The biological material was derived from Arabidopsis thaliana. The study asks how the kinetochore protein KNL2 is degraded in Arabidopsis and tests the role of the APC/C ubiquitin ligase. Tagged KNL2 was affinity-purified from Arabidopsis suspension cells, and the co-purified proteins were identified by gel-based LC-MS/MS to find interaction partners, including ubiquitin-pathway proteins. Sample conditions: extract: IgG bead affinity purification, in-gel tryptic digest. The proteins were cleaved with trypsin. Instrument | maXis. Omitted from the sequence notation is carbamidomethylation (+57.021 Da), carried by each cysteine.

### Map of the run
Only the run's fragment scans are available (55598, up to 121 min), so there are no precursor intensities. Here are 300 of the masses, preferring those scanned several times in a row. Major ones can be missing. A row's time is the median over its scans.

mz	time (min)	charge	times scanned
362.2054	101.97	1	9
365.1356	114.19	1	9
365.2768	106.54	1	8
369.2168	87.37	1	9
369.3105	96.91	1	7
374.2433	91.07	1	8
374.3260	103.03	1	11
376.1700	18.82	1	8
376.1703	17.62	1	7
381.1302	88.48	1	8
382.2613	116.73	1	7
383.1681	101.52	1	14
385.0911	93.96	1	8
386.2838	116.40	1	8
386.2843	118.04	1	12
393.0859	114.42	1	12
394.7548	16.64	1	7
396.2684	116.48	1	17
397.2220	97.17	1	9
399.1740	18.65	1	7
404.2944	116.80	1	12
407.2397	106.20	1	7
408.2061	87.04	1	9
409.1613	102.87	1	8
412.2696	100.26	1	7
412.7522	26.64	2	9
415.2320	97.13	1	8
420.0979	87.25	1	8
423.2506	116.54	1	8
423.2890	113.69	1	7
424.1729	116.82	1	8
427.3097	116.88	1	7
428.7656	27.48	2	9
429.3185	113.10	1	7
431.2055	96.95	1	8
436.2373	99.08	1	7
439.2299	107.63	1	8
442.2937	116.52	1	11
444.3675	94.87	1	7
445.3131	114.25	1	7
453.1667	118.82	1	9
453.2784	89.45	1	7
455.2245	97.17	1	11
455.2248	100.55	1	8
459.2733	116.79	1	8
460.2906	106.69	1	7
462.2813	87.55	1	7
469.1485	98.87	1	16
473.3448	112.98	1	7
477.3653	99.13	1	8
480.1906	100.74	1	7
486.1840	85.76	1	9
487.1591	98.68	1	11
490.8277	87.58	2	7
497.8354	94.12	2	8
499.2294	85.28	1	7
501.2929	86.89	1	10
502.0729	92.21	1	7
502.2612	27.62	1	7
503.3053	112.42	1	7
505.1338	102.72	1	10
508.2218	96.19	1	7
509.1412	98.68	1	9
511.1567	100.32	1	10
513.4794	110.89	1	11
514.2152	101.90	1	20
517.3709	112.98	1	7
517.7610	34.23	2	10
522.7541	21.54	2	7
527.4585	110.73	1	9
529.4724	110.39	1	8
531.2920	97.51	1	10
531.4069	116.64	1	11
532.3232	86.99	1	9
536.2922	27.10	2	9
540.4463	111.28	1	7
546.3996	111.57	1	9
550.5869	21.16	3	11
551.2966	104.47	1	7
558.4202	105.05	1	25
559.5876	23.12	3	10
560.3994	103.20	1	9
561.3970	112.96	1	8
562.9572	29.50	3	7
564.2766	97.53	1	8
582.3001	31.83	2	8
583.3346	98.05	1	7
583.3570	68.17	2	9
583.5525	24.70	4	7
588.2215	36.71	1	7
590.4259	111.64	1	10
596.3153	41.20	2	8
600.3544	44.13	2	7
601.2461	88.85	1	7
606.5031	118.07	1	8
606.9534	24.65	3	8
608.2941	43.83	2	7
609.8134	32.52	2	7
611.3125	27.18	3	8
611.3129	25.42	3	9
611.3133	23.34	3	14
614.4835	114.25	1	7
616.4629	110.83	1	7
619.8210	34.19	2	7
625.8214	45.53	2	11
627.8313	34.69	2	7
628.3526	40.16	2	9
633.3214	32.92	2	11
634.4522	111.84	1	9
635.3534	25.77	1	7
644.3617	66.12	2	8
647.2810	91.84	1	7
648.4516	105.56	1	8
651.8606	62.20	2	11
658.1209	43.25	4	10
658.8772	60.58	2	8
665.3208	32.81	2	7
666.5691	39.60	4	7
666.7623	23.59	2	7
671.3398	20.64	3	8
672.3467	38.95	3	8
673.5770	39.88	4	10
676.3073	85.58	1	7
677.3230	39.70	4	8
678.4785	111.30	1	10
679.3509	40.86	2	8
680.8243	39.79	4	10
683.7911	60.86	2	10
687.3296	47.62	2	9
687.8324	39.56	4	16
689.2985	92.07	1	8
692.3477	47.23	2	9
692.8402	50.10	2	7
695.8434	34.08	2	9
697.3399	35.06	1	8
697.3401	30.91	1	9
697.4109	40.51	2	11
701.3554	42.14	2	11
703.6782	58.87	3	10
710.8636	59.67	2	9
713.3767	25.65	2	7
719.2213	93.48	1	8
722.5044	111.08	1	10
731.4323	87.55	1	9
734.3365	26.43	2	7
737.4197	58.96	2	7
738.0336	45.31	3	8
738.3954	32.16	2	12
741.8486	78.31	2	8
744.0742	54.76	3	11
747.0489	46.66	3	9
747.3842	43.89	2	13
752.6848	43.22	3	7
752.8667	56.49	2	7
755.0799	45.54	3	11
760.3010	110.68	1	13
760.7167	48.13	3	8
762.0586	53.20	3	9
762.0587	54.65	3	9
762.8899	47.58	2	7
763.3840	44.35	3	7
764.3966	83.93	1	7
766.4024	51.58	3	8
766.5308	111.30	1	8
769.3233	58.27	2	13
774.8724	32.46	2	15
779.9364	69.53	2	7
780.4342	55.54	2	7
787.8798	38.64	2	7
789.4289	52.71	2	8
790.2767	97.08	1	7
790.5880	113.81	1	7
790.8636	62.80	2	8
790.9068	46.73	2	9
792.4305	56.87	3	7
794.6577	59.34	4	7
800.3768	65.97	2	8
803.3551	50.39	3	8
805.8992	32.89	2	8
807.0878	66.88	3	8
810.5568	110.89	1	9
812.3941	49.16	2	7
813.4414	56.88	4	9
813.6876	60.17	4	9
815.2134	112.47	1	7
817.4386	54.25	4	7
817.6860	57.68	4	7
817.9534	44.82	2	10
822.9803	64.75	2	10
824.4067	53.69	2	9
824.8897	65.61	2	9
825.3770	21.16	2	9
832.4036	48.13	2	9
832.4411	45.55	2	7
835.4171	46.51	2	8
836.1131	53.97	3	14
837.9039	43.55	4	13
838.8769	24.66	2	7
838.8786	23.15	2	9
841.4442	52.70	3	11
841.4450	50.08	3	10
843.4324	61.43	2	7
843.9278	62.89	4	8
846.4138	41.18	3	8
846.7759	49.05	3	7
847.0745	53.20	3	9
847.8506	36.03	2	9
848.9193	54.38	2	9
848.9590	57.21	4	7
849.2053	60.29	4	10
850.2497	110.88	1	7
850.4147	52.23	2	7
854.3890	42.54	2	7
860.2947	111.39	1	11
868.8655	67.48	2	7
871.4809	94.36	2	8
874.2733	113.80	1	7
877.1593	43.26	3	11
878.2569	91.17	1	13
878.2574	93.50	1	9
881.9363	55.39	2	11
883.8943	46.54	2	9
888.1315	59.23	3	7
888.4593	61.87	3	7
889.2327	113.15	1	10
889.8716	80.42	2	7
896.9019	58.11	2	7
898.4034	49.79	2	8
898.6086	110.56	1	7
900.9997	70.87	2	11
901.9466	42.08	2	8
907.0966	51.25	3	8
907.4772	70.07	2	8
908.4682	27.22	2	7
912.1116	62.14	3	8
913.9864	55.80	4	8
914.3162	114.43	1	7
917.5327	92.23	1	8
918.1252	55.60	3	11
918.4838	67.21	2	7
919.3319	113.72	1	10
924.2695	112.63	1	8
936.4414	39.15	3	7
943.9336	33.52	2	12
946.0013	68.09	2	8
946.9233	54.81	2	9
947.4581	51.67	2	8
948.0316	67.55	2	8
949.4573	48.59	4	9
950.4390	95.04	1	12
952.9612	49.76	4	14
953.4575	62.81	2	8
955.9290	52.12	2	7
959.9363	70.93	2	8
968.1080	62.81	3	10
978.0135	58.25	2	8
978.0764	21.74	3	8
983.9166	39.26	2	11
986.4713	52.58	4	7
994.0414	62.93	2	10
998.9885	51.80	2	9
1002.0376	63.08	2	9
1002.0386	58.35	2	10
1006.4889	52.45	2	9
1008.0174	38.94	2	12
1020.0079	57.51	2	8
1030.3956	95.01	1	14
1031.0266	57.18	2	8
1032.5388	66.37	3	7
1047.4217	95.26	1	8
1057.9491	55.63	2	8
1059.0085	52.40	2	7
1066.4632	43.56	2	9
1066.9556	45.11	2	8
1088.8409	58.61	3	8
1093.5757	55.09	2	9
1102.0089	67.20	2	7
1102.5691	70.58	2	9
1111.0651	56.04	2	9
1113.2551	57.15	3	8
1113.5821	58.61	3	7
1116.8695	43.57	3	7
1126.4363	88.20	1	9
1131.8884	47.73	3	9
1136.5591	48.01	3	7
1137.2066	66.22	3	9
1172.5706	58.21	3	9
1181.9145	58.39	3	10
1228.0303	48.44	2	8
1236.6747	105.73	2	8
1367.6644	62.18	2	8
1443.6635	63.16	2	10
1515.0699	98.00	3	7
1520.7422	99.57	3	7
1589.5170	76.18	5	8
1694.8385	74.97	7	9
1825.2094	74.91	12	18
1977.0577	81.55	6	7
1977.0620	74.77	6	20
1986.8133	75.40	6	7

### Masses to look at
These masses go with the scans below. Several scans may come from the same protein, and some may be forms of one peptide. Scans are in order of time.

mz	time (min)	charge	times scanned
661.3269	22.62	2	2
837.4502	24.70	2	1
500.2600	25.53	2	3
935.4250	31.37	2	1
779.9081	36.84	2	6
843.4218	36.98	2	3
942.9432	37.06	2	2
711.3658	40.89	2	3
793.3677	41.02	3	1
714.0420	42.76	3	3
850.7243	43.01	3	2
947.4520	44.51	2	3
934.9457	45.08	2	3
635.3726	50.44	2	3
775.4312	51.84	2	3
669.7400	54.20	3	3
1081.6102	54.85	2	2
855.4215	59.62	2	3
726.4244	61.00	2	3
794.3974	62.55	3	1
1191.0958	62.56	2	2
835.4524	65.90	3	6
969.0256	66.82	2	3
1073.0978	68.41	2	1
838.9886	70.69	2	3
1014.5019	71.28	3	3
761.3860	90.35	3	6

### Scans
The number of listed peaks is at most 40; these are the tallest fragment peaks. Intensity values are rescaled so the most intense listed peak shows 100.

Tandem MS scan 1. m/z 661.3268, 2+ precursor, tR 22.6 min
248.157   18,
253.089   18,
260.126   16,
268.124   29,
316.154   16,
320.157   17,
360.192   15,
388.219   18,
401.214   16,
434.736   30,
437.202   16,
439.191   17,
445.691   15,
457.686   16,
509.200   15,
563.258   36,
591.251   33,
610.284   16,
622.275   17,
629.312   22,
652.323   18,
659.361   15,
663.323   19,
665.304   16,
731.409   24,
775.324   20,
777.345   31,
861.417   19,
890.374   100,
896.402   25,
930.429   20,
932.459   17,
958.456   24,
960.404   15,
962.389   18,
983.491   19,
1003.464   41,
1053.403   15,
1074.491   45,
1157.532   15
Rank 1: (-17.03)-QGVADHANNLATK, 0.99
Annotated peaks:
y2: 248.16
b3: 268.12
y8++: 434.74
b9++: 445.69
a6: 563.26
b6: 591.25
precursor-H2O++: 652.32
y7: 731.41
b9: 890.37
y9: 983.49
b10: 1003.46
b11: 1074.49
b12-H2O: 1157.53

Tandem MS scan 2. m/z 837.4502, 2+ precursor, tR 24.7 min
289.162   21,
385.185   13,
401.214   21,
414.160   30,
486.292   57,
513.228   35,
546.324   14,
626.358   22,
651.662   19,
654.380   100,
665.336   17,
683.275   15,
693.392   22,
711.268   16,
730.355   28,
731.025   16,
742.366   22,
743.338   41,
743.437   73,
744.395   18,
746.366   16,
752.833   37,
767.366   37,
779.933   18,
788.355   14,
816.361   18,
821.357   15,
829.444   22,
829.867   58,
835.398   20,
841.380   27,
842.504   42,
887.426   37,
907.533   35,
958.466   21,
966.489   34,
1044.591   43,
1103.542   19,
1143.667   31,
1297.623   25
Rank 1: DTQSVVHAPLPKPER, 0.90
Annotated peaks:
y3: 401.21
b4-H2O: 414.16
b5-H2O: 513.23
y5: 626.36
b7: 767.37
y14++: 779.93
y8: 907.53
y9: 1044.59
y10: 1143.67

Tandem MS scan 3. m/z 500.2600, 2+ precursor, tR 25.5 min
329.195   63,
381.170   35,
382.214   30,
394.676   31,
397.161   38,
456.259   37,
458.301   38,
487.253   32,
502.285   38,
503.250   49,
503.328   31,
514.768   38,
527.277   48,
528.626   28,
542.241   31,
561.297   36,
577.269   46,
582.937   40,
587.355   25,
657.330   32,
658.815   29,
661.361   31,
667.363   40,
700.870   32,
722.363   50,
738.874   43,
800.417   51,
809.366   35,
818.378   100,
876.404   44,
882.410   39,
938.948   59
Rank 1: no confident match

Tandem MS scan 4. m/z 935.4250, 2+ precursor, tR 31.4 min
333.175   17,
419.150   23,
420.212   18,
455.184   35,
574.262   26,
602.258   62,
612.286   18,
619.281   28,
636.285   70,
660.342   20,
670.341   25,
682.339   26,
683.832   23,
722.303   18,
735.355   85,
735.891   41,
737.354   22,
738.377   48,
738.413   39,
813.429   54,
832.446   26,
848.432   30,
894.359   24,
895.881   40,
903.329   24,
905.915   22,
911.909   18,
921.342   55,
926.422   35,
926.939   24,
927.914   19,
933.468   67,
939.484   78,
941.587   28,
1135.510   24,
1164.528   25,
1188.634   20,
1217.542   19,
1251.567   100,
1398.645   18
Rank 1: AATNNFSSDNIVSESGEK, 0.90
Annotated peaks:
y3: 333.18
y4: 420.21
b5-NH3: 455.18
y11-NH3++: 574.26
b6-NH3: 602.26
b6: 619.28
y6: 636.29
y7: 735.36
y8: 848.43
precursor-H2O++: 926.42
b11: 1135.51
y11: 1164.53
b12-NH3: 1217.54
y12: 1251.57
y13: 1398.65

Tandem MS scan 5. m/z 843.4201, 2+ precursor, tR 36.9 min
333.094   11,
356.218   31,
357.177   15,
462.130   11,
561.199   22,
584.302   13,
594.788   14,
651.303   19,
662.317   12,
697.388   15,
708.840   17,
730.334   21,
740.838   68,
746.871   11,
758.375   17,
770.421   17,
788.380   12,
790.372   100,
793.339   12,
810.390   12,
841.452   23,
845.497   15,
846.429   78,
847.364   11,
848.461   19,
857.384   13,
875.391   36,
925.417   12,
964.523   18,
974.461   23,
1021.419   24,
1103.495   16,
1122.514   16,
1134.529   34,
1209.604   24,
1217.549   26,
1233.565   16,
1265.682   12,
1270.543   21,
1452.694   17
Rank 1: LLELNEVSM(+15.99)EDHIK, 0.90
Annotated peaks:
b3: 356.22
y12++: 730.33
y7-H2O: 857.38
y7: 875.39
y8: 974.46
y9: 1103.50
y10: 1217.55

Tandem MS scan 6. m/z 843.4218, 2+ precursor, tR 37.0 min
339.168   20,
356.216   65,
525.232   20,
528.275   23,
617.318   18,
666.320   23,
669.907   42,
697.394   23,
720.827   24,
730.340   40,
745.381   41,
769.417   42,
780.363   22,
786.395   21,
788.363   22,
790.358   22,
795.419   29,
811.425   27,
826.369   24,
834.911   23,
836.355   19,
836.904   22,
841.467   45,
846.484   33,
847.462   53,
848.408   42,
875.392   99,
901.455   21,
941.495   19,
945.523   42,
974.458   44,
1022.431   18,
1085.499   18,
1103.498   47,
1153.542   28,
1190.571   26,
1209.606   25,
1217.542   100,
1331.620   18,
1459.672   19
Same precursor as scan 5 and at about the same time. The peaks in common include scan 5's b3, y7, y8, y9, y10 and y12++.
Rank 1: LLELNEVSM(+15.99)EDHIK, 0.95
Annotated peaks:
b3: 356.22
y12++: 730.34
y6: 788.36
precursor-CH4SO++: 811.43
precursor-NH3++: 834.91
y7: 875.39
y8: 974.46
y9-H2O: 1085.50
y9: 1103.50
y10-CH4SO: 1153.54
y10: 1217.54
y12: 1459.67

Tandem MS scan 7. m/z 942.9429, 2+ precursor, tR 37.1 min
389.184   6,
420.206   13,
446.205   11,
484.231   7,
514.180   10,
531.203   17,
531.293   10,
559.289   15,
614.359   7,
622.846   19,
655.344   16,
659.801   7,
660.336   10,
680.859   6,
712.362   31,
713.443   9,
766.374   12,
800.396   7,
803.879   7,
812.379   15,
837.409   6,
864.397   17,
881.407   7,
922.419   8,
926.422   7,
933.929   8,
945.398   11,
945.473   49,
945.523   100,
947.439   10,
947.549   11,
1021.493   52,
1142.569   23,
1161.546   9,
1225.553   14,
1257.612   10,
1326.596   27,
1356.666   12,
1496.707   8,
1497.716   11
Rank 1: M(+15.99)LQGLTGM(+15.99)PSAAFQGESK, 0.90
Annotated peaks:
b3: 389.18
y4: 420.21
b4: 446.21
a5: 531.29
b5: 559.29
b6: 660.34
y7: 766.37
b8-CH4SO: 800.40
y16-H2O++: 803.88
y8: 837.41
b8: 864.40
precursor-H2O++: 933.93
y10: 1021.49
y12-CH4SO: 1161.55
y12: 1225.55
y13: 1326.60
y15: 1496.71
y15 iso1: 1497.72

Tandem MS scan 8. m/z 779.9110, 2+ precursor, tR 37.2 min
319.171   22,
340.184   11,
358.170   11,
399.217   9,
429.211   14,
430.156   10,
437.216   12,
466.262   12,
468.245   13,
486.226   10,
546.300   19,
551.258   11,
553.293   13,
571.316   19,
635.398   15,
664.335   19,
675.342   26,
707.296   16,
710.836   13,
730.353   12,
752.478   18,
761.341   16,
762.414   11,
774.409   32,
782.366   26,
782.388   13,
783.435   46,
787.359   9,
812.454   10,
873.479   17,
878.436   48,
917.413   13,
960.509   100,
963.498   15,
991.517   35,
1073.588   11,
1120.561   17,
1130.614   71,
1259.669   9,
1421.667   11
Rank 1: AASAQGISVVEQVSGR, 0.99
Annotated peaks:
y3: 319.17
int. ASAQ: 358.17
b5: 429.21
b6: 486.23
y5: 546.30
y6: 675.34
y7: 774.41
y8: 873.48
y9: 960.51
y10: 1073.59
y11: 1130.61

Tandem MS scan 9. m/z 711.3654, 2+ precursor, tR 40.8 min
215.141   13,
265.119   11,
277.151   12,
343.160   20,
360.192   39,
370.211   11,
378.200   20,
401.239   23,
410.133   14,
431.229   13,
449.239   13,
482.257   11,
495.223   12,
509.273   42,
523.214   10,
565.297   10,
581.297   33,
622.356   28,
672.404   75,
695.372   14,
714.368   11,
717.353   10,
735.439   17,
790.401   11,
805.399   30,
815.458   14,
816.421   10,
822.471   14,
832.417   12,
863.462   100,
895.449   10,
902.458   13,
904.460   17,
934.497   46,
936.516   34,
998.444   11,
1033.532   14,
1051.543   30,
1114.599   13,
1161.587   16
Rank 1: QELLELDGVSYR, 0.45
Annotated peaks:
y5: 581.30
y9-H2O: 1033.53
y9: 1051.54

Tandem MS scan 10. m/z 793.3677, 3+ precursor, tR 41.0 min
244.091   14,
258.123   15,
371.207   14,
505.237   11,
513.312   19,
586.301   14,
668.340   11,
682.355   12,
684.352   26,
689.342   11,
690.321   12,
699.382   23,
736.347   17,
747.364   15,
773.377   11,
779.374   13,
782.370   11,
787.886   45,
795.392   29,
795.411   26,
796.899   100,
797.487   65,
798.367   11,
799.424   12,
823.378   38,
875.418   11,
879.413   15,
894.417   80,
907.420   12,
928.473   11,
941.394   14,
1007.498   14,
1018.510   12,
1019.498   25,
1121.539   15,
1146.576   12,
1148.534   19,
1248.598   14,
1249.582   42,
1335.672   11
Rank 1: SSHASDDALGIGQTYQEISNER, 0.60
Annotated peaks:
y4: 505.24
y6: 747.36
y14-H2O++: 795.39
y7: 875.42
b10: 941.39
y9-H2O: 1121.54
y10-H2O: 1249.58

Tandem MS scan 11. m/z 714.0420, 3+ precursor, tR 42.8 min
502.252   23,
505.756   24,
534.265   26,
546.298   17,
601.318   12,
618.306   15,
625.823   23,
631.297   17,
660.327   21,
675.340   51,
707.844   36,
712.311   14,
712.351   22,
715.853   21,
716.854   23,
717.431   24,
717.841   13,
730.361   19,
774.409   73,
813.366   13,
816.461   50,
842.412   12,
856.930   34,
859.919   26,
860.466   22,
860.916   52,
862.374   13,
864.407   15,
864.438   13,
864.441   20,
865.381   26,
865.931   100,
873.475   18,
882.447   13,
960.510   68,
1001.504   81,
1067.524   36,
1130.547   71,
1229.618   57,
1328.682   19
Against scan 8, the neutral mass is about 581.30 Da heavier. Recurring here: scan 8's y5, y6, y7, y8 and y9. Moved by the same mass: scan 8's b6 to 1067.52 (b11 here).
Rank 1: LM(+15.99)LAHAASAQGISVVEQVSGR, 0.90
Annotated peaks:
b10++: 505.76
b11++: 534.27
y5: 546.30
y6: 675.34
y7: 774.41
b9-H2O: 864.44
y8: 873.48
b9: 882.45
y9: 960.51
b11: 1067.52

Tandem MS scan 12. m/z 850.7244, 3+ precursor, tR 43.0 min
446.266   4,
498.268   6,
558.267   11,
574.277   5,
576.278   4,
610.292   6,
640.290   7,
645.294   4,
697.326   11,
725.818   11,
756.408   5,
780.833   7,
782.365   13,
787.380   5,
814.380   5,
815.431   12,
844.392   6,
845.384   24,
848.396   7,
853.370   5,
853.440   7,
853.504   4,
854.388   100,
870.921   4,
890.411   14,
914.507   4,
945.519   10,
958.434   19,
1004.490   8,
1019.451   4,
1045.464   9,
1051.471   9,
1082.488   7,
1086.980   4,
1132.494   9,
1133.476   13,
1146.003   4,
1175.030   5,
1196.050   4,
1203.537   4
Rank 1: no confident match

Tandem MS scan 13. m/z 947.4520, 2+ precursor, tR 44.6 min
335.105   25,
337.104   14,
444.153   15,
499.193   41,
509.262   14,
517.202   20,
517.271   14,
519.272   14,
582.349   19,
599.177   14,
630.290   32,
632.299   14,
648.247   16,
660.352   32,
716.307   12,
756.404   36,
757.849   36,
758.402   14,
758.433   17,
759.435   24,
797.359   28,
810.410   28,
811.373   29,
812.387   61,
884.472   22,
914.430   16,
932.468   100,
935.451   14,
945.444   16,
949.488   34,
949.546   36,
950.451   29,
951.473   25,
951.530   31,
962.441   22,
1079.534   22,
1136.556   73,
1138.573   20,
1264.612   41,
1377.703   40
Rank 1: EGMQALQGFPSASAASVDK, 0.90
Annotated peaks:
b5-H2O: 499.19
b5: 517.20
y5: 519.27
b6: 630.29
b8-H2O: 797.36
y10: 932.47
b9: 962.44
y11: 1079.53
y12: 1136.56
y13: 1264.61
y14: 1377.70

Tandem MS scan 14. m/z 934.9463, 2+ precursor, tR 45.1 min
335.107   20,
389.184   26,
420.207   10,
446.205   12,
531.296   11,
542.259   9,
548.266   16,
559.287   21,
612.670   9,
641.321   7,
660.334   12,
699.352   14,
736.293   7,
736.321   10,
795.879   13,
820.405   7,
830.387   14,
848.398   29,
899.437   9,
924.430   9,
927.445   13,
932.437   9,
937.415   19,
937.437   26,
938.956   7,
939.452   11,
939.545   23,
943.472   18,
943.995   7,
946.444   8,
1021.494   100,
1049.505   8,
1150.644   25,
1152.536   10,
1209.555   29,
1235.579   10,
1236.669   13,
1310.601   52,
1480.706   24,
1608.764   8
Compared with scan 7, this peptide measures about 15.99 Da lighter. Recurring here: that scan's b3, b4, b5, b6, y4 and y10. Shifted by that mass: scan 7's b8 to 848.40, y12 to 1209.56, y13 to 1310.60, y15 to 1480.71.
Rank 1: M(+15.99)LQGLTGMPSAAFQGESK, 0.99
Annotated peaks:
b3: 389.18
y4: 420.21
b4: 446.21
a5: 531.30
b5-NH3: 542.26
y5: 548.27
b5: 559.29
b6: 660.33
b7-H2O: 699.35
y16-H2O++: 795.88
a8: 820.41
b8-H2O: 830.39
b8: 848.40
b9-H2O: 927.45
y10: 1021.49
y11: 1152.54
y12: 1209.56
y13: 1310.60
y15: 1480.71
y16: 1608.76

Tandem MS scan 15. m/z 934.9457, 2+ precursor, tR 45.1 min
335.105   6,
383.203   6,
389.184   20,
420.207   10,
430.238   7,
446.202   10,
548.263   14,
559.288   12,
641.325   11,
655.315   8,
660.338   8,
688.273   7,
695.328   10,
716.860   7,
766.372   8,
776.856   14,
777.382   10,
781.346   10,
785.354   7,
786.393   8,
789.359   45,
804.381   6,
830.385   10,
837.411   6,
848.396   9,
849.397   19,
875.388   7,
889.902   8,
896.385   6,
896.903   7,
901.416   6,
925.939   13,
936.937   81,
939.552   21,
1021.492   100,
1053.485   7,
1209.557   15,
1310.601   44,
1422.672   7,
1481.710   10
Same precursor as scan 14 and at about the same time. The peaks in common include scan 14's b5, b6, b8, y4, y5, y10, y12 and y13.
Rank 1: M(+15.99)LQGLTGMPSAAFQGESK, 0.99
Annotated peaks:
b3: 389.18
y4: 420.21
b4: 446.20
y5: 548.26
b5: 559.29
b6: 660.34
y6: 695.33
y7: 766.37
b8-H2O: 830.39
y8: 837.41
b8: 848.40
precursor-H2O++: 925.94
y10: 1021.49
y12: 1209.56
y13: 1310.60

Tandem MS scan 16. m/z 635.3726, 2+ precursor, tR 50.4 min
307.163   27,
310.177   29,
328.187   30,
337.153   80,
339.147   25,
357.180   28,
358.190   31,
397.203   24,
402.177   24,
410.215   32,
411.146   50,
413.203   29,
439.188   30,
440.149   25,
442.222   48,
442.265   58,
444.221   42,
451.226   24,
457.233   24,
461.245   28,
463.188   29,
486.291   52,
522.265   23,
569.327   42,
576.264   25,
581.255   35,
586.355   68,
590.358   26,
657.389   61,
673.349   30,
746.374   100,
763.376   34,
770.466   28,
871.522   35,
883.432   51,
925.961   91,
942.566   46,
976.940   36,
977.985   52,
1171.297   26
Rank 1: DLVATLAPLQTK, 0.90
Annotated peaks:
b3-H2O: 310.18
b3: 328.19
y5-NH3: 569.33
y5: 586.36
y6: 657.39
y7: 770.47
y8: 871.52
y9: 942.57

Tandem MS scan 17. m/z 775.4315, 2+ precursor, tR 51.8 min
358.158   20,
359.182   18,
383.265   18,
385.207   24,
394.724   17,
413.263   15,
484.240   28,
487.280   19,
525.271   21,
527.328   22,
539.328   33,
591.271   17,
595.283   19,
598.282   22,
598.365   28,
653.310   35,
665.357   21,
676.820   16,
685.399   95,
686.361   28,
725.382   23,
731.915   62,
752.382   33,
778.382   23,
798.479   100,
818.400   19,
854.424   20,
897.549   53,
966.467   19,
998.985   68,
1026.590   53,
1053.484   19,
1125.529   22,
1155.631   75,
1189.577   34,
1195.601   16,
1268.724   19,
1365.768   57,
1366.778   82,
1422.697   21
Rank 1: SPPIEEVISAGVVPR, 0.99
Annotated peaks:
int. EEV: 358.16
y5: 527.33
y6: 598.37
b6: 653.31
y7: 685.40
y14++: 731.92
b7: 752.38
y8: 798.48
y9: 897.55
y10: 1026.59
y11: 1155.63
y12: 1268.72
y13: 1365.77
y13 iso1: 1366.78

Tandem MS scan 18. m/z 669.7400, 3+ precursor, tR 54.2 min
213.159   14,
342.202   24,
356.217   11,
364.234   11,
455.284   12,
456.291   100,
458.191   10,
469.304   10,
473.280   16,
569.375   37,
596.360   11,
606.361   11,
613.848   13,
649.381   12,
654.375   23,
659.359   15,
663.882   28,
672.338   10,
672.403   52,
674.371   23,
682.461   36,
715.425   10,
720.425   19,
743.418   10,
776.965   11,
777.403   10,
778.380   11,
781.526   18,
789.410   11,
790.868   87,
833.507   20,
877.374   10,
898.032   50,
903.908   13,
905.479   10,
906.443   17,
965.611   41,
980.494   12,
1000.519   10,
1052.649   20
Rank 1: LVELLLHHSPSVLIPALR, 0.99
Annotated peaks:
b2: 213.16
b3: 342.20
int. ELL: 356.22
int. LLH: 364.23
b4: 455.28
y4: 456.29
int. ELLL: 469.30
y5: 569.38
b11++: 613.85
b12-H2O++: 654.38
y12++: 663.88
y6: 682.46
y13++: 720.43
y14++: 776.97
y7: 781.53
y15++: 833.51
y16++: 898.03
y9: 965.61
y10: 1052.65

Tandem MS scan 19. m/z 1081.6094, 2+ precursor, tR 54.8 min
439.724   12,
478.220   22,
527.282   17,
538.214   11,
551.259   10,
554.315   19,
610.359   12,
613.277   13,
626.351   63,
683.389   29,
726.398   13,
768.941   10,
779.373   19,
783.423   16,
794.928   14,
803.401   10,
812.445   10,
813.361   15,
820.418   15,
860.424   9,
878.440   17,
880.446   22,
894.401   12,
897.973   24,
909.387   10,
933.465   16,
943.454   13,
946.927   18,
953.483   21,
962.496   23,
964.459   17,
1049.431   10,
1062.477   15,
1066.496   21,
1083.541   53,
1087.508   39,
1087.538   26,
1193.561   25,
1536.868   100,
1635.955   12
Rank 1: QVVEAVPLQNQAAAQILLEK, 0.60
Annotated peaks:
b5: 527.28
b6: 626.35
y14++: 768.94
y14: 1536.87
y15: 1635.96

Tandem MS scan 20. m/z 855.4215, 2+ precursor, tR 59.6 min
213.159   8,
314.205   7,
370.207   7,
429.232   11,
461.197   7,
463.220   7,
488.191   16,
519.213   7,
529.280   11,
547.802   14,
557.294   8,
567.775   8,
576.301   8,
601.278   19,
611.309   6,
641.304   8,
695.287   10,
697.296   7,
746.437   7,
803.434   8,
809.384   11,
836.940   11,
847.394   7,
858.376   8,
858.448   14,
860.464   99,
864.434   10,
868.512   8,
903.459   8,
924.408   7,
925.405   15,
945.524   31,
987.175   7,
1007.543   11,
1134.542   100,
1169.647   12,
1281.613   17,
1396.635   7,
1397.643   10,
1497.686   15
Rank 1: VLTDFPIDLDQYDR, 0.90
Annotated peaks:
b2: 213.16
b3: 314.21
b4: 429.23
y9++: 567.78
b5: 576.30
y10++: 641.30
y6: 809.38
y7: 924.41
y9: 1134.54
y10: 1281.61
y11: 1396.64
y11 iso1: 1397.64
y12: 1497.69

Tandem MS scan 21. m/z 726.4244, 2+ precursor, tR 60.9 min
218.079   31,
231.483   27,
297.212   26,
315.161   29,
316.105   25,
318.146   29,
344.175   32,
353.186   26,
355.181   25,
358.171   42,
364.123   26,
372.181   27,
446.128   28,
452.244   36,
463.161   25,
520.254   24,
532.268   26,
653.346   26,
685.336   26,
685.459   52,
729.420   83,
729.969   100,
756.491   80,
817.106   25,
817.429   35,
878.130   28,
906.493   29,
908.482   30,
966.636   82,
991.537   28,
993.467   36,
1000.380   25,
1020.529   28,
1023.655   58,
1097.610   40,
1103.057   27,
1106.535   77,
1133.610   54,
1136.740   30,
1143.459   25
Rank 1: GEELGPLAGVLIGVK, 0.90
Annotated peaks:
y7: 685.46
y8: 756.49
y10: 966.64
y11: 1023.66
y12: 1136.74

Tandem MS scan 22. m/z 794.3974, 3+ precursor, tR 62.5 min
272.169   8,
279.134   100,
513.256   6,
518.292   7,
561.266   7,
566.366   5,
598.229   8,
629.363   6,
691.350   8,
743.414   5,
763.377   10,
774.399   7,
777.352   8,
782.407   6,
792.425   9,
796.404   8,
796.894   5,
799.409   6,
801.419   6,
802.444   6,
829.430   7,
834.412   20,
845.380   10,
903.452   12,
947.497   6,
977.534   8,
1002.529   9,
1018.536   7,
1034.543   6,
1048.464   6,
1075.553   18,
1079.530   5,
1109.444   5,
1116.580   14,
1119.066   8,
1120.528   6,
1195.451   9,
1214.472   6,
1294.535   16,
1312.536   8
Rank 1: FNQPVNVGYSTVGAIASEFQPR, 0.90
Annotated peaks:
y2: 272.17
y6: 763.38
b7: 799.41
y7: 834.41
y8: 947.50
y9: 1018.54
y10: 1075.55

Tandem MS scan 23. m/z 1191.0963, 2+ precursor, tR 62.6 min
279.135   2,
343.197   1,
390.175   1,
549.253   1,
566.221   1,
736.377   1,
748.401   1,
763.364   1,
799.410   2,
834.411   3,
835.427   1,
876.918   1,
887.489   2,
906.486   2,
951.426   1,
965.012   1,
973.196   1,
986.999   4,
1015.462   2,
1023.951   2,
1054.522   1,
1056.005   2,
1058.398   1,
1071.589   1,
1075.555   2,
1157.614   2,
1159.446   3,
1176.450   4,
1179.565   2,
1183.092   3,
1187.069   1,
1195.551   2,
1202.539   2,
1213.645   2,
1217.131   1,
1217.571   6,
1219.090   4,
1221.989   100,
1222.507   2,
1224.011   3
Same neutral mass as scan 22, in a different charge state and at about the same time. Recurring here: scan 22's b7, y6, y7 and y10.
Rank 1: FNQPVNVGYSTVGAIASEFQPR, 0.60
Annotated peaks:
b3: 390.18
y6: 763.36
b7: 799.41
y7: 834.41
y10: 1075.56

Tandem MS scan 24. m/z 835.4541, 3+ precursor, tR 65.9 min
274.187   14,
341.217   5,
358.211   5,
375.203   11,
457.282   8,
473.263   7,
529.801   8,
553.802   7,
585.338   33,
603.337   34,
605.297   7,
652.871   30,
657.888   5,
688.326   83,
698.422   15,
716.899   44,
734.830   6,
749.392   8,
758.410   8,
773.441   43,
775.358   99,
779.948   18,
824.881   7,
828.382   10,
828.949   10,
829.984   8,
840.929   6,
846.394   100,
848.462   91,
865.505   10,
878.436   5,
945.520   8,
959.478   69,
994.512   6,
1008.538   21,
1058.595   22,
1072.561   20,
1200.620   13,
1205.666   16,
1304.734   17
Rank 1: VVIDHNAVPIFVQLLASPSDDVR, 0.99
Annotated peaks:
y2: 274.19
int. VQL: 341.22
int. PIF: 358.21
b7++: 375.20
int. VPIF: 457.28
b9++: 473.26
b10++: 529.80
int. PIFVQ: 585.34
b11++: 603.34
b12++: 652.87
y6: 688.33
int. PIFVQL: 698.42
b13++: 716.90
b7: 749.39
b14++: 773.44
y7: 775.36
y8-H2O: 828.38
y15++: 828.95
b15++: 829.98
y8: 846.39
b8: 848.46
b16++: 865.51
b9: 945.52
y9: 959.48
b10: 1058.60
y10: 1072.56
y11: 1200.62
b11: 1205.67
b12: 1304.73

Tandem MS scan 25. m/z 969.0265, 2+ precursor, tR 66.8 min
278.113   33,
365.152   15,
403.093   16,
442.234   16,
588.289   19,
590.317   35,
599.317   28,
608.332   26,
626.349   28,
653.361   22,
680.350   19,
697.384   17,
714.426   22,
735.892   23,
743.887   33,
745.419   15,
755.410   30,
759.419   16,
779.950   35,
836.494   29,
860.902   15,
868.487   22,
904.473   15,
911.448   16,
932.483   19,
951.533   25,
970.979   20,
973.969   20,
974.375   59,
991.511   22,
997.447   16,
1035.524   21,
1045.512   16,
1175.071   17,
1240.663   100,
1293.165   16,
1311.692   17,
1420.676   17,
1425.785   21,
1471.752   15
Rank 1: EQLAAIAPALEQLWQQK, 0.60
Annotated peaks:
b6-H2O: 608.33
b6: 626.35
b7: 697.38
y10: 1240.66
y11: 1311.69

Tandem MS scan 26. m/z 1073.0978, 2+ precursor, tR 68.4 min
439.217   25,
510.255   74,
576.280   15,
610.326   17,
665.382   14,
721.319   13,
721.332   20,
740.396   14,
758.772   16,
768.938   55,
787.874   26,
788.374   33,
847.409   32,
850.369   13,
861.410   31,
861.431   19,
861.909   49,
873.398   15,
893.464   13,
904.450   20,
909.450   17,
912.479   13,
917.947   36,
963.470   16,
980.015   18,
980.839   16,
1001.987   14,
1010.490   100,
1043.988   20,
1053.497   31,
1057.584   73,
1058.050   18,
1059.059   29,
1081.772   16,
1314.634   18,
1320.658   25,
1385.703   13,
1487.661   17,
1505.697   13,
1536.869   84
Rank 1: (-17.03)-QVVEAVPLQNQAAAQILLEK, 0.60
Annotated peaks:
b4: 439.22
b5: 510.26
y14++: 768.94
b14-NH3: 1385.70
y14: 1536.87

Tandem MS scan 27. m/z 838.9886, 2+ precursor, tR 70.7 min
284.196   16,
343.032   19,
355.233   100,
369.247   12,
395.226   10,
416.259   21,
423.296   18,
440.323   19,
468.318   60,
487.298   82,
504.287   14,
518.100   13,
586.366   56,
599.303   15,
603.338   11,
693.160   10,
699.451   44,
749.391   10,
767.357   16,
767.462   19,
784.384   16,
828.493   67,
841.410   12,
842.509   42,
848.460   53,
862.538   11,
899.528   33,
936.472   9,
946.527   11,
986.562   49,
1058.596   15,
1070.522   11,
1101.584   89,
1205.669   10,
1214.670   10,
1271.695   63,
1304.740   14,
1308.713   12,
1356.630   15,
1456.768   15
Against scan 24, the neutral mass is about 827.38 Da lighter. Recurring here: scan 24's b7, b8, b10, b11, b11++ and b12.
Rank 1: VVIDHNAVPIFVQLL, 0.85
Annotated peaks:
y3-H2O: 355.23
b11++: 603.34
b7: 749.39
b8: 848.46
b10: 1058.60
b11: 1205.67
b12: 1304.74

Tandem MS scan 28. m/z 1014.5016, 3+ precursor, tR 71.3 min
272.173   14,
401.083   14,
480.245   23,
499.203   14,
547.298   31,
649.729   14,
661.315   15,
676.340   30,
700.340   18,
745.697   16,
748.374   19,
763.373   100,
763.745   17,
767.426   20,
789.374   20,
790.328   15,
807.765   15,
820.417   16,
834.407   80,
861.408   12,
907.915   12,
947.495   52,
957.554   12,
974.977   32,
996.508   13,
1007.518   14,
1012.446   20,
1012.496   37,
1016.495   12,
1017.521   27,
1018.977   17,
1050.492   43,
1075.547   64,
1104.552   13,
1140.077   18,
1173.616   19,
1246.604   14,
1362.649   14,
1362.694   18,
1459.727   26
Against scan 22, this peptide measures about 660.31 Da heavier. Recurring here: that scan's y2, y6, y7, y8 and y10. Moved by the same mass: that scan's b7 to 1459.73 (b13 here).
Rank 1: EAPTVYFNQPVNVGYSTVGAIASEFQPR, 0.90
Annotated peaks:
y2: 272.17
b5-H2O: 480.25
y4: 547.30
b6: 661.32
y5: 676.34
y6: 763.37
y7: 834.41
y8: 947.50
y19++: 996.51
b9: 1050.49
y10: 1075.55
b11: 1246.60
y13: 1362.69
b13: 1459.73

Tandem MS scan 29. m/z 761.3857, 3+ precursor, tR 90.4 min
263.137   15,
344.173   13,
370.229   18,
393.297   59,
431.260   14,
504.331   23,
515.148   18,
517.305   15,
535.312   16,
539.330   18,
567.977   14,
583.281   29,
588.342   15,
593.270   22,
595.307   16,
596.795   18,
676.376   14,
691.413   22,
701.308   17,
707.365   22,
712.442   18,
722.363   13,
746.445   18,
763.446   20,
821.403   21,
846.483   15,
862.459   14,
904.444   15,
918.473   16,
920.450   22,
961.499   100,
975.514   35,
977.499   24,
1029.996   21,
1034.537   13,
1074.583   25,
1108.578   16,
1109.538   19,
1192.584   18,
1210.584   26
Rank 1: no peptide assigned

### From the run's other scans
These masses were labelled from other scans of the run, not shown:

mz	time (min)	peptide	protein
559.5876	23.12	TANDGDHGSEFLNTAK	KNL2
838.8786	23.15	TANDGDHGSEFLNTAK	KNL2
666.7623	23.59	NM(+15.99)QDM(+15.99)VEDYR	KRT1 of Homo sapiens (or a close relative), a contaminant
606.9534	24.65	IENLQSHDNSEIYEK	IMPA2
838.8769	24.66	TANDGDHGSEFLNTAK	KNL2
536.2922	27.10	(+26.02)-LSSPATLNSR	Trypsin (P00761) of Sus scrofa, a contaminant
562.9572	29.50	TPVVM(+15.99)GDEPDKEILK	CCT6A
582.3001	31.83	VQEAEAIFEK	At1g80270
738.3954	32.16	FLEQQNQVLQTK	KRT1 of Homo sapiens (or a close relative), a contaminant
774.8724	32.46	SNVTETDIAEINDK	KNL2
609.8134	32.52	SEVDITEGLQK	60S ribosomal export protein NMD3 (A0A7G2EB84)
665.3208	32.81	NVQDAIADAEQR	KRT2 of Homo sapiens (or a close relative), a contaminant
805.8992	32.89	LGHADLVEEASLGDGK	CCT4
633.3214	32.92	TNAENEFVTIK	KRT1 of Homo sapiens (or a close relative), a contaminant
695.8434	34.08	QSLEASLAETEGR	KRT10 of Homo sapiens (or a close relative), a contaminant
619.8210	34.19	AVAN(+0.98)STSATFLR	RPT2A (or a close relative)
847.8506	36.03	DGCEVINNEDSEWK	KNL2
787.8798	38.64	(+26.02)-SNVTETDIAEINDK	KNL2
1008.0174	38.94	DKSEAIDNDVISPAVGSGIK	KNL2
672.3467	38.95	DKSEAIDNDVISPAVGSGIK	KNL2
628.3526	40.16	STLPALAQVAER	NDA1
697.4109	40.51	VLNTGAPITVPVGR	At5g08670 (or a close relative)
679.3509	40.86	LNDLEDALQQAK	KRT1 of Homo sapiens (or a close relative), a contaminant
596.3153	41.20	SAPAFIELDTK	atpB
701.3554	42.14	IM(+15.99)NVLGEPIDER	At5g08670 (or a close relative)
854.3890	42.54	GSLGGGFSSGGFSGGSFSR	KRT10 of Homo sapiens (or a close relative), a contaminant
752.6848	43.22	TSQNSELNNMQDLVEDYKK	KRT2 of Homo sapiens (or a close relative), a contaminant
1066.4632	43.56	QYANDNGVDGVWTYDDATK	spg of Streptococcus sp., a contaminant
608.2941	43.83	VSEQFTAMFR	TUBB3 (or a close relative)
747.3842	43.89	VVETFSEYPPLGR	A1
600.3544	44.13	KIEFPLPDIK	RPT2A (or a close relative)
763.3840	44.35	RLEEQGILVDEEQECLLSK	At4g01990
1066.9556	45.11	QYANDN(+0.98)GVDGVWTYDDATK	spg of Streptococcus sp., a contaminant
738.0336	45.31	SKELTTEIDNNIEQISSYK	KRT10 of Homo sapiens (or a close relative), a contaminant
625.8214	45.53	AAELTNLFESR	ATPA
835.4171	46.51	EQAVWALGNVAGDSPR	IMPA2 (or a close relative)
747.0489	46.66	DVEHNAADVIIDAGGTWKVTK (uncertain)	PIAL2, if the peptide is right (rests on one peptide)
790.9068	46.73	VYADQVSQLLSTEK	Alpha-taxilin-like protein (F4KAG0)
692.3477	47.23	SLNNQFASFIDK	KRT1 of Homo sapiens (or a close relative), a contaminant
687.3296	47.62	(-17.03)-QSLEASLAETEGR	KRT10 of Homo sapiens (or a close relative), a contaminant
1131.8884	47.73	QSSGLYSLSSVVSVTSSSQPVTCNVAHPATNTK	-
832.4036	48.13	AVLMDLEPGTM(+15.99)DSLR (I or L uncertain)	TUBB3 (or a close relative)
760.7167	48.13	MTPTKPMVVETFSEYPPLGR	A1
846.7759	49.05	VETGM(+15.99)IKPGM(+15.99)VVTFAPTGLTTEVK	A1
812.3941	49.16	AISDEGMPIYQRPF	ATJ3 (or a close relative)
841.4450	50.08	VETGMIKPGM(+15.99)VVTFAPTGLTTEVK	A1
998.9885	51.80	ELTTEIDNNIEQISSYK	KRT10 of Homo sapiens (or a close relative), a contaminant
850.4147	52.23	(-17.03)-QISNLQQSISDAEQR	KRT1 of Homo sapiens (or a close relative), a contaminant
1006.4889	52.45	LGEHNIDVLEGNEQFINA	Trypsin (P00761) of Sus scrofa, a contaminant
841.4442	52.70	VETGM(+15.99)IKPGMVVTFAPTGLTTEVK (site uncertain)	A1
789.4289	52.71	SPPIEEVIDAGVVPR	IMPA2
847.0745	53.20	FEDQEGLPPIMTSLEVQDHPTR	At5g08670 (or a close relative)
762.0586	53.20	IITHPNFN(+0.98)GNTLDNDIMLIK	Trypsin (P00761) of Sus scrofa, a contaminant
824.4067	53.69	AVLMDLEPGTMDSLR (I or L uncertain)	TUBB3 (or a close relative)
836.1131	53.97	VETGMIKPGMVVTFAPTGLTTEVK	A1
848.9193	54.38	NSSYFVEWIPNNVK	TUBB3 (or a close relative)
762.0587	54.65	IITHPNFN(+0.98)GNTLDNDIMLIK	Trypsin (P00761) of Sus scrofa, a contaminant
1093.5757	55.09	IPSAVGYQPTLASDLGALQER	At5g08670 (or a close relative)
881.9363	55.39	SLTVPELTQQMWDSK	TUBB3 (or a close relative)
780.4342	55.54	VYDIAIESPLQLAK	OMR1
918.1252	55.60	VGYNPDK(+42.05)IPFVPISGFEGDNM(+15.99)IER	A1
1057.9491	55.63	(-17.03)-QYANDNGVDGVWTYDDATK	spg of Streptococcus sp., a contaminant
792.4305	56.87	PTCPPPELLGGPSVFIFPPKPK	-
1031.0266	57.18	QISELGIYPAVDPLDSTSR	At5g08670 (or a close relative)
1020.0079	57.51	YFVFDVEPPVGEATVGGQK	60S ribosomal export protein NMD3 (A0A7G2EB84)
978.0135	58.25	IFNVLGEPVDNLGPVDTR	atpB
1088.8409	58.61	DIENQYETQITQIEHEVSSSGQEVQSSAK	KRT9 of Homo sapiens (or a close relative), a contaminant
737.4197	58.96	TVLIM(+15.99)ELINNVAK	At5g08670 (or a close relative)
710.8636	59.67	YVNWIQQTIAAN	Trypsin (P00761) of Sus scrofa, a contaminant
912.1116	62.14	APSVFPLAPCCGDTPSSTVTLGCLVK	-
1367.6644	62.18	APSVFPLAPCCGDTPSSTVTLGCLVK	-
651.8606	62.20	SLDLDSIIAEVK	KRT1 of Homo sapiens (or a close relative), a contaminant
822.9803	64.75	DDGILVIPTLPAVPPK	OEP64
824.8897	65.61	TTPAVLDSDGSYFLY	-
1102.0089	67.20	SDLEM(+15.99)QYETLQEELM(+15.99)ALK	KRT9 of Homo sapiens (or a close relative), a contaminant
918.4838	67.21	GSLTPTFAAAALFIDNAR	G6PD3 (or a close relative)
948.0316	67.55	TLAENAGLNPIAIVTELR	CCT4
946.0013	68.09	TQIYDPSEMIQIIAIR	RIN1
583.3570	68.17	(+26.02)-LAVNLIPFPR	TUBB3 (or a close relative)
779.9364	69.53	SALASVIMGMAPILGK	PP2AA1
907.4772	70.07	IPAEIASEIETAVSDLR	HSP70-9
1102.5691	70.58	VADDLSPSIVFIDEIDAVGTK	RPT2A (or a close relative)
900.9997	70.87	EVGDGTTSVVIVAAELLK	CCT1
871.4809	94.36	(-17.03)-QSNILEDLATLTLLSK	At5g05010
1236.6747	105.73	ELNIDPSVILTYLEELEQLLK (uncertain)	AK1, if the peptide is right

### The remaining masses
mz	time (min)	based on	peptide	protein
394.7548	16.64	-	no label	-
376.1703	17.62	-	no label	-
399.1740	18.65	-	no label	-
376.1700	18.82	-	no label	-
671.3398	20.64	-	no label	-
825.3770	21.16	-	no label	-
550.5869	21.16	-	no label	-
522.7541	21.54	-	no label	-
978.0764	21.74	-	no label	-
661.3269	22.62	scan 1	(-17.03)-QGVADHANNLATK	LPD1
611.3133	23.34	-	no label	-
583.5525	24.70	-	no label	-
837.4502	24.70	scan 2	DTQSVVHAPLPKPER	Poly [ADP-ribose] polymerase (A0A7G2EWU6)
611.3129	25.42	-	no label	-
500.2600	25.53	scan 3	no label	-
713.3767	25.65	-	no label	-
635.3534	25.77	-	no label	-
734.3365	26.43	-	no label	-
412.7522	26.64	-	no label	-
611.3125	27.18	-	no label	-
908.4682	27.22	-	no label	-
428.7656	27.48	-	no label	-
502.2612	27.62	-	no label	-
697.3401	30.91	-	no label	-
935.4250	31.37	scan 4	AATNNFSSDNIVSESGEK	BSK1
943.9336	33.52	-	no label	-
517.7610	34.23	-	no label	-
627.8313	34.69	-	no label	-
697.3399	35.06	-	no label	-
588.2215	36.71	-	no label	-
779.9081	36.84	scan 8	AASAQGISVVEQVSGR	LPD1
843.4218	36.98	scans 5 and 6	LLELNEVSM(+15.99)EDHIK	Poly [ADP-ribose] polymerase (A0A7G2EWU6)
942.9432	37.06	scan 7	M(+15.99)LQGLTGM(+15.99)PSAAFQGESK	a variant or close relative of Poly [ADP-ribose] polymerase (A0A7G2EWU6)
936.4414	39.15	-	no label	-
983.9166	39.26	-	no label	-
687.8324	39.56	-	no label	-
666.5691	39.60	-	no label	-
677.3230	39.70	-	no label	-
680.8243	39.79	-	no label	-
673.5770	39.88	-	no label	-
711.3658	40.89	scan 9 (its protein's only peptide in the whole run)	QELLELDGVSYR (only a guess)	Protein cereblon (A0A7G2EBT3), if the peptide is right (rests on one peptide)
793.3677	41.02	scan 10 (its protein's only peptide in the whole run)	SSHASDDALGIGQTYQEISNER (uncertain)	INO80 complex subunit B-like conserved region domain-containing protein (A0A654EJ13), if the peptide is right (rests on one peptide)
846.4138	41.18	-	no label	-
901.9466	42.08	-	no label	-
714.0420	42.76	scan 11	LM(+15.99)LAHAASAQGISVVEQVSGR	LPD1
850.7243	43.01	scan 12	no label	-
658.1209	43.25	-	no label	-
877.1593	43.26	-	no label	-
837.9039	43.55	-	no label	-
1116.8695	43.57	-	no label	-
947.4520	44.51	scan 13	EGMQALQGFPSASAASVDK	IMPA1
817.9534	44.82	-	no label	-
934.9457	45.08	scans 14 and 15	M(+15.99)LQGLTGMPSAAFQGESK	a variant or close relative of Poly [ADP-ribose] polymerase (A0A7G2EWU6)
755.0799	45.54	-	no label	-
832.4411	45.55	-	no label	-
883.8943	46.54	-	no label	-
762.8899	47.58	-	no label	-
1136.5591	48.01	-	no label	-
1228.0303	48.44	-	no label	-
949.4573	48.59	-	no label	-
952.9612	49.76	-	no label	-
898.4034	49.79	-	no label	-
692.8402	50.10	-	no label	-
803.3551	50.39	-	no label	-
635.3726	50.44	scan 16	DLVATLAPLQTK	BSK1
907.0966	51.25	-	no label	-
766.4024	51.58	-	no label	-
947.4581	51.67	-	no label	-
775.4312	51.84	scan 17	SPPIEEVISAGVVPR	IMPA1
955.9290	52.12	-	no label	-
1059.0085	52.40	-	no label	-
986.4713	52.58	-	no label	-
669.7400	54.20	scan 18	LVELLLHHSPSVLIPALR	IMPA1
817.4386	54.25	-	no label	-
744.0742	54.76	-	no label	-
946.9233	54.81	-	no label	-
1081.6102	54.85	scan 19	QVVEAVPLQNQAAAQILLEK (uncertain)	hypothetical protein (A0A7G2FF98), if the peptide is right
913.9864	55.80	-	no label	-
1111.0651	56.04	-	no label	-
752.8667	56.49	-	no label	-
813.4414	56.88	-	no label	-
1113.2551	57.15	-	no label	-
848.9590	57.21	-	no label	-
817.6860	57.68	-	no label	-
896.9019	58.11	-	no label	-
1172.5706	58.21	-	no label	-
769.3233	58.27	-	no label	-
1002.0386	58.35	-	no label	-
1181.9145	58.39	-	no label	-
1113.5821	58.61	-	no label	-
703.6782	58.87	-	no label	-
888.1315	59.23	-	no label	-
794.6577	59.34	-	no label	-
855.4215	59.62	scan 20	VLTDFPIDLDQYDR	IWS1
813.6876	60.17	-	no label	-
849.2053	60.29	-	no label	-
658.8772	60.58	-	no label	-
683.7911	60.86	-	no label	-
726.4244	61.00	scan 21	GEELGPLAGVLIGVK	GATA
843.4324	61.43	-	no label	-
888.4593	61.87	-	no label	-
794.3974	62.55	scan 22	FNQPVNVGYSTVGAIASEFQPR	Poly [ADP-ribose] polymerase (A0A7G2EWU6)
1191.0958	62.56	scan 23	FNQPVNVGYSTVGAIASEFQPR (uncertain)	Poly [ADP-ribose] polymerase (A0A7G2EWU6), if the peptide is right
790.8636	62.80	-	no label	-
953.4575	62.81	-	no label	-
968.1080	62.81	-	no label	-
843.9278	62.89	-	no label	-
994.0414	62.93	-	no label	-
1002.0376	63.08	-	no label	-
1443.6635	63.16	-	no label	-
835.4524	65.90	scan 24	VVIDHNAVPIFVQLLASPSDDVR	IMPA1
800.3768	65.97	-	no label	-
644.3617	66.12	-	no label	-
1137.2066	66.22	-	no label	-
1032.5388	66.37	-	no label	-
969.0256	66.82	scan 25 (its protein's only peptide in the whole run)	EQLAAIAPALEQLWQQK (uncertain)	MAP65-1, if the peptide is right (rests on one peptide)
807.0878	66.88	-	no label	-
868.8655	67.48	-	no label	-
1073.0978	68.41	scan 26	(-17.03)-QVVEAVPLQNQAAAQILLEK (uncertain)	hypothetical protein (A0A7G2FF98), if the peptide is right
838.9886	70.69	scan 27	VVIDHNAVPIFVQLL	IMPA1
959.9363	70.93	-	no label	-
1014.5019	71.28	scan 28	EAPTVYFNQPVNVGYSTVGAIASEFQPR	Poly [ADP-ribose] polymerase (A0A7G2EWU6)
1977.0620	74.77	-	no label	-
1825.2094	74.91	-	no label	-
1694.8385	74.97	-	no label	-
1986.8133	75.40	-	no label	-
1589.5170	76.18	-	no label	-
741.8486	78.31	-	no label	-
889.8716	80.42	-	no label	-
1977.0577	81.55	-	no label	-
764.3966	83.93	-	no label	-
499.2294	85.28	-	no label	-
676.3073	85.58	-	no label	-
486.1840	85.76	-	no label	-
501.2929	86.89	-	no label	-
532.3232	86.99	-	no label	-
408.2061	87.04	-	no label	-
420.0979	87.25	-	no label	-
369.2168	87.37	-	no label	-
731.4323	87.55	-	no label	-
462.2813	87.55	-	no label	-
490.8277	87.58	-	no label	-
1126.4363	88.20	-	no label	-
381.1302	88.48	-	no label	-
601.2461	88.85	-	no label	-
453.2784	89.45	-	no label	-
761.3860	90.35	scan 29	no label	-
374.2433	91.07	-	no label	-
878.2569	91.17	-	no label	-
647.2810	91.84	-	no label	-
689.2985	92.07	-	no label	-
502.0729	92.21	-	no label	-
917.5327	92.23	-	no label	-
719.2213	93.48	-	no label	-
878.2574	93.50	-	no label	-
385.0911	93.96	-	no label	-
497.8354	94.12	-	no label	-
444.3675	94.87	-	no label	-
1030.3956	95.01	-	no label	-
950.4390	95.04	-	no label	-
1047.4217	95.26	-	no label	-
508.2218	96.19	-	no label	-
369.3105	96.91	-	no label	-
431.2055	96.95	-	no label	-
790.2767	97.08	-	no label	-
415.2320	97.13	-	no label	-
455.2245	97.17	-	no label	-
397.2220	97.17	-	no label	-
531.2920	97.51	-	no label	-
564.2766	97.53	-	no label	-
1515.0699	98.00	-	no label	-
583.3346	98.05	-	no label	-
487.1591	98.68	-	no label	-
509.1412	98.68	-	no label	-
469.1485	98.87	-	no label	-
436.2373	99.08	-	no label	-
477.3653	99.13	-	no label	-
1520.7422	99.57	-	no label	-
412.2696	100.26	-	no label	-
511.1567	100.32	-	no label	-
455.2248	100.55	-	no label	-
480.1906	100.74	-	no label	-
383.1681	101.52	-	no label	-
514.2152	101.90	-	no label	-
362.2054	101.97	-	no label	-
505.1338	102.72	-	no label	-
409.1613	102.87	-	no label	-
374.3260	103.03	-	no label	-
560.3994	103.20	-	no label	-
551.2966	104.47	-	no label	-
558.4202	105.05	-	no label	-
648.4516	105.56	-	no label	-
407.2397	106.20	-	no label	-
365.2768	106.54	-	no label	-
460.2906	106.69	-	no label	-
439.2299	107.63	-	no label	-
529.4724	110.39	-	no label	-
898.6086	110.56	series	likely an ethoxylated polymer, one of a series 44.026 Da apart in neutral mass	-
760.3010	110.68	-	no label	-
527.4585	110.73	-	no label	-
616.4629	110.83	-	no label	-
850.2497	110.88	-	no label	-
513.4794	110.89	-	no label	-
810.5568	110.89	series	likely an ethoxylated polymer, one of a series 44.026 Da apart in neutral mass	-
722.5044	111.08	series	likely an ethoxylated polymer, one of a series 44.026 Da apart in neutral mass	-
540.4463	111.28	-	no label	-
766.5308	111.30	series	likely an ethoxylated polymer, one of a series 44.026 Da apart in neutral mass	-
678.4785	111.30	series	likely an ethoxylated polymer, one of a series 44.026 Da apart in neutral mass	-
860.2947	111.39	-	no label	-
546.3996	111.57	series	likely an ethoxylated polymer, one of a series 44.026 Da apart in neutral mass	-
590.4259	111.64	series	likely an ethoxylated polymer, one of a series 44.026 Da apart in neutral mass	-
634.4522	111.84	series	likely an ethoxylated polymer, one of a series 44.026 Da apart in neutral mass	-
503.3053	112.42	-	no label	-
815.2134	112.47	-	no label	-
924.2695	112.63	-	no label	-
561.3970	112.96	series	likely an ethoxylated polymer, one of a series 44.026 Da apart in neutral mass	-
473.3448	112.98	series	likely an ethoxylated polymer, one of a series 44.026 Da apart in neutral mass	-
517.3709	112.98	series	likely an ethoxylated polymer, one of a series 44.026 Da apart in neutral mass	-
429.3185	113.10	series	likely an ethoxylated polymer, one of a series 44.026 Da apart in neutral mass	-
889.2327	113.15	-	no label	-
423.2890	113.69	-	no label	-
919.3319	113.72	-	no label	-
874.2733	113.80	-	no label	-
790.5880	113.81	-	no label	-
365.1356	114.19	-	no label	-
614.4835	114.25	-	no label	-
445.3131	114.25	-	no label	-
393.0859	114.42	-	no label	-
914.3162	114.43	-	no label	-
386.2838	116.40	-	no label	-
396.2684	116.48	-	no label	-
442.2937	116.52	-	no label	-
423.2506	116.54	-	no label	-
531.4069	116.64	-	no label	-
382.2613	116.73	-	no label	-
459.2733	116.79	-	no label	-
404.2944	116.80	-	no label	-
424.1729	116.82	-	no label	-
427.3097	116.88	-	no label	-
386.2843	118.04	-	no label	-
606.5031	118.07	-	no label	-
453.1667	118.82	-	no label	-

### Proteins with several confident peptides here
- Scans 1, 8 and 11: 3 peptides of Dihydrolipoyl dehydrogenase 1, chloroplastic (LPD1, A8MS68). These scans cover residues 166-178 and 408-428 of its 623 residues.
- Scans 2, 5, 6, 7, 14, 15, 22 and 28: 5 peptides of Poly [ADP-ribose] polymerase (AT9943_LOCUS14638, A0A7G2EWU6) or of its close relatives. Scan 23 may belong here too.
- Scans 4 and 16: 2 peptides of Serine/threonine-protein kinase BSK1 (BSK1, Q944A7). These scans cover residues 68-85 and 322-333 of its 512 residues.
- Scans 13, 17, 18, 24 and 27: 5 peptides of Importin subunit alpha-1 (IMPA1, Q96321). These scans cover residues 51-69, 105-119, 153-175 and 289-306 of its 532 residues.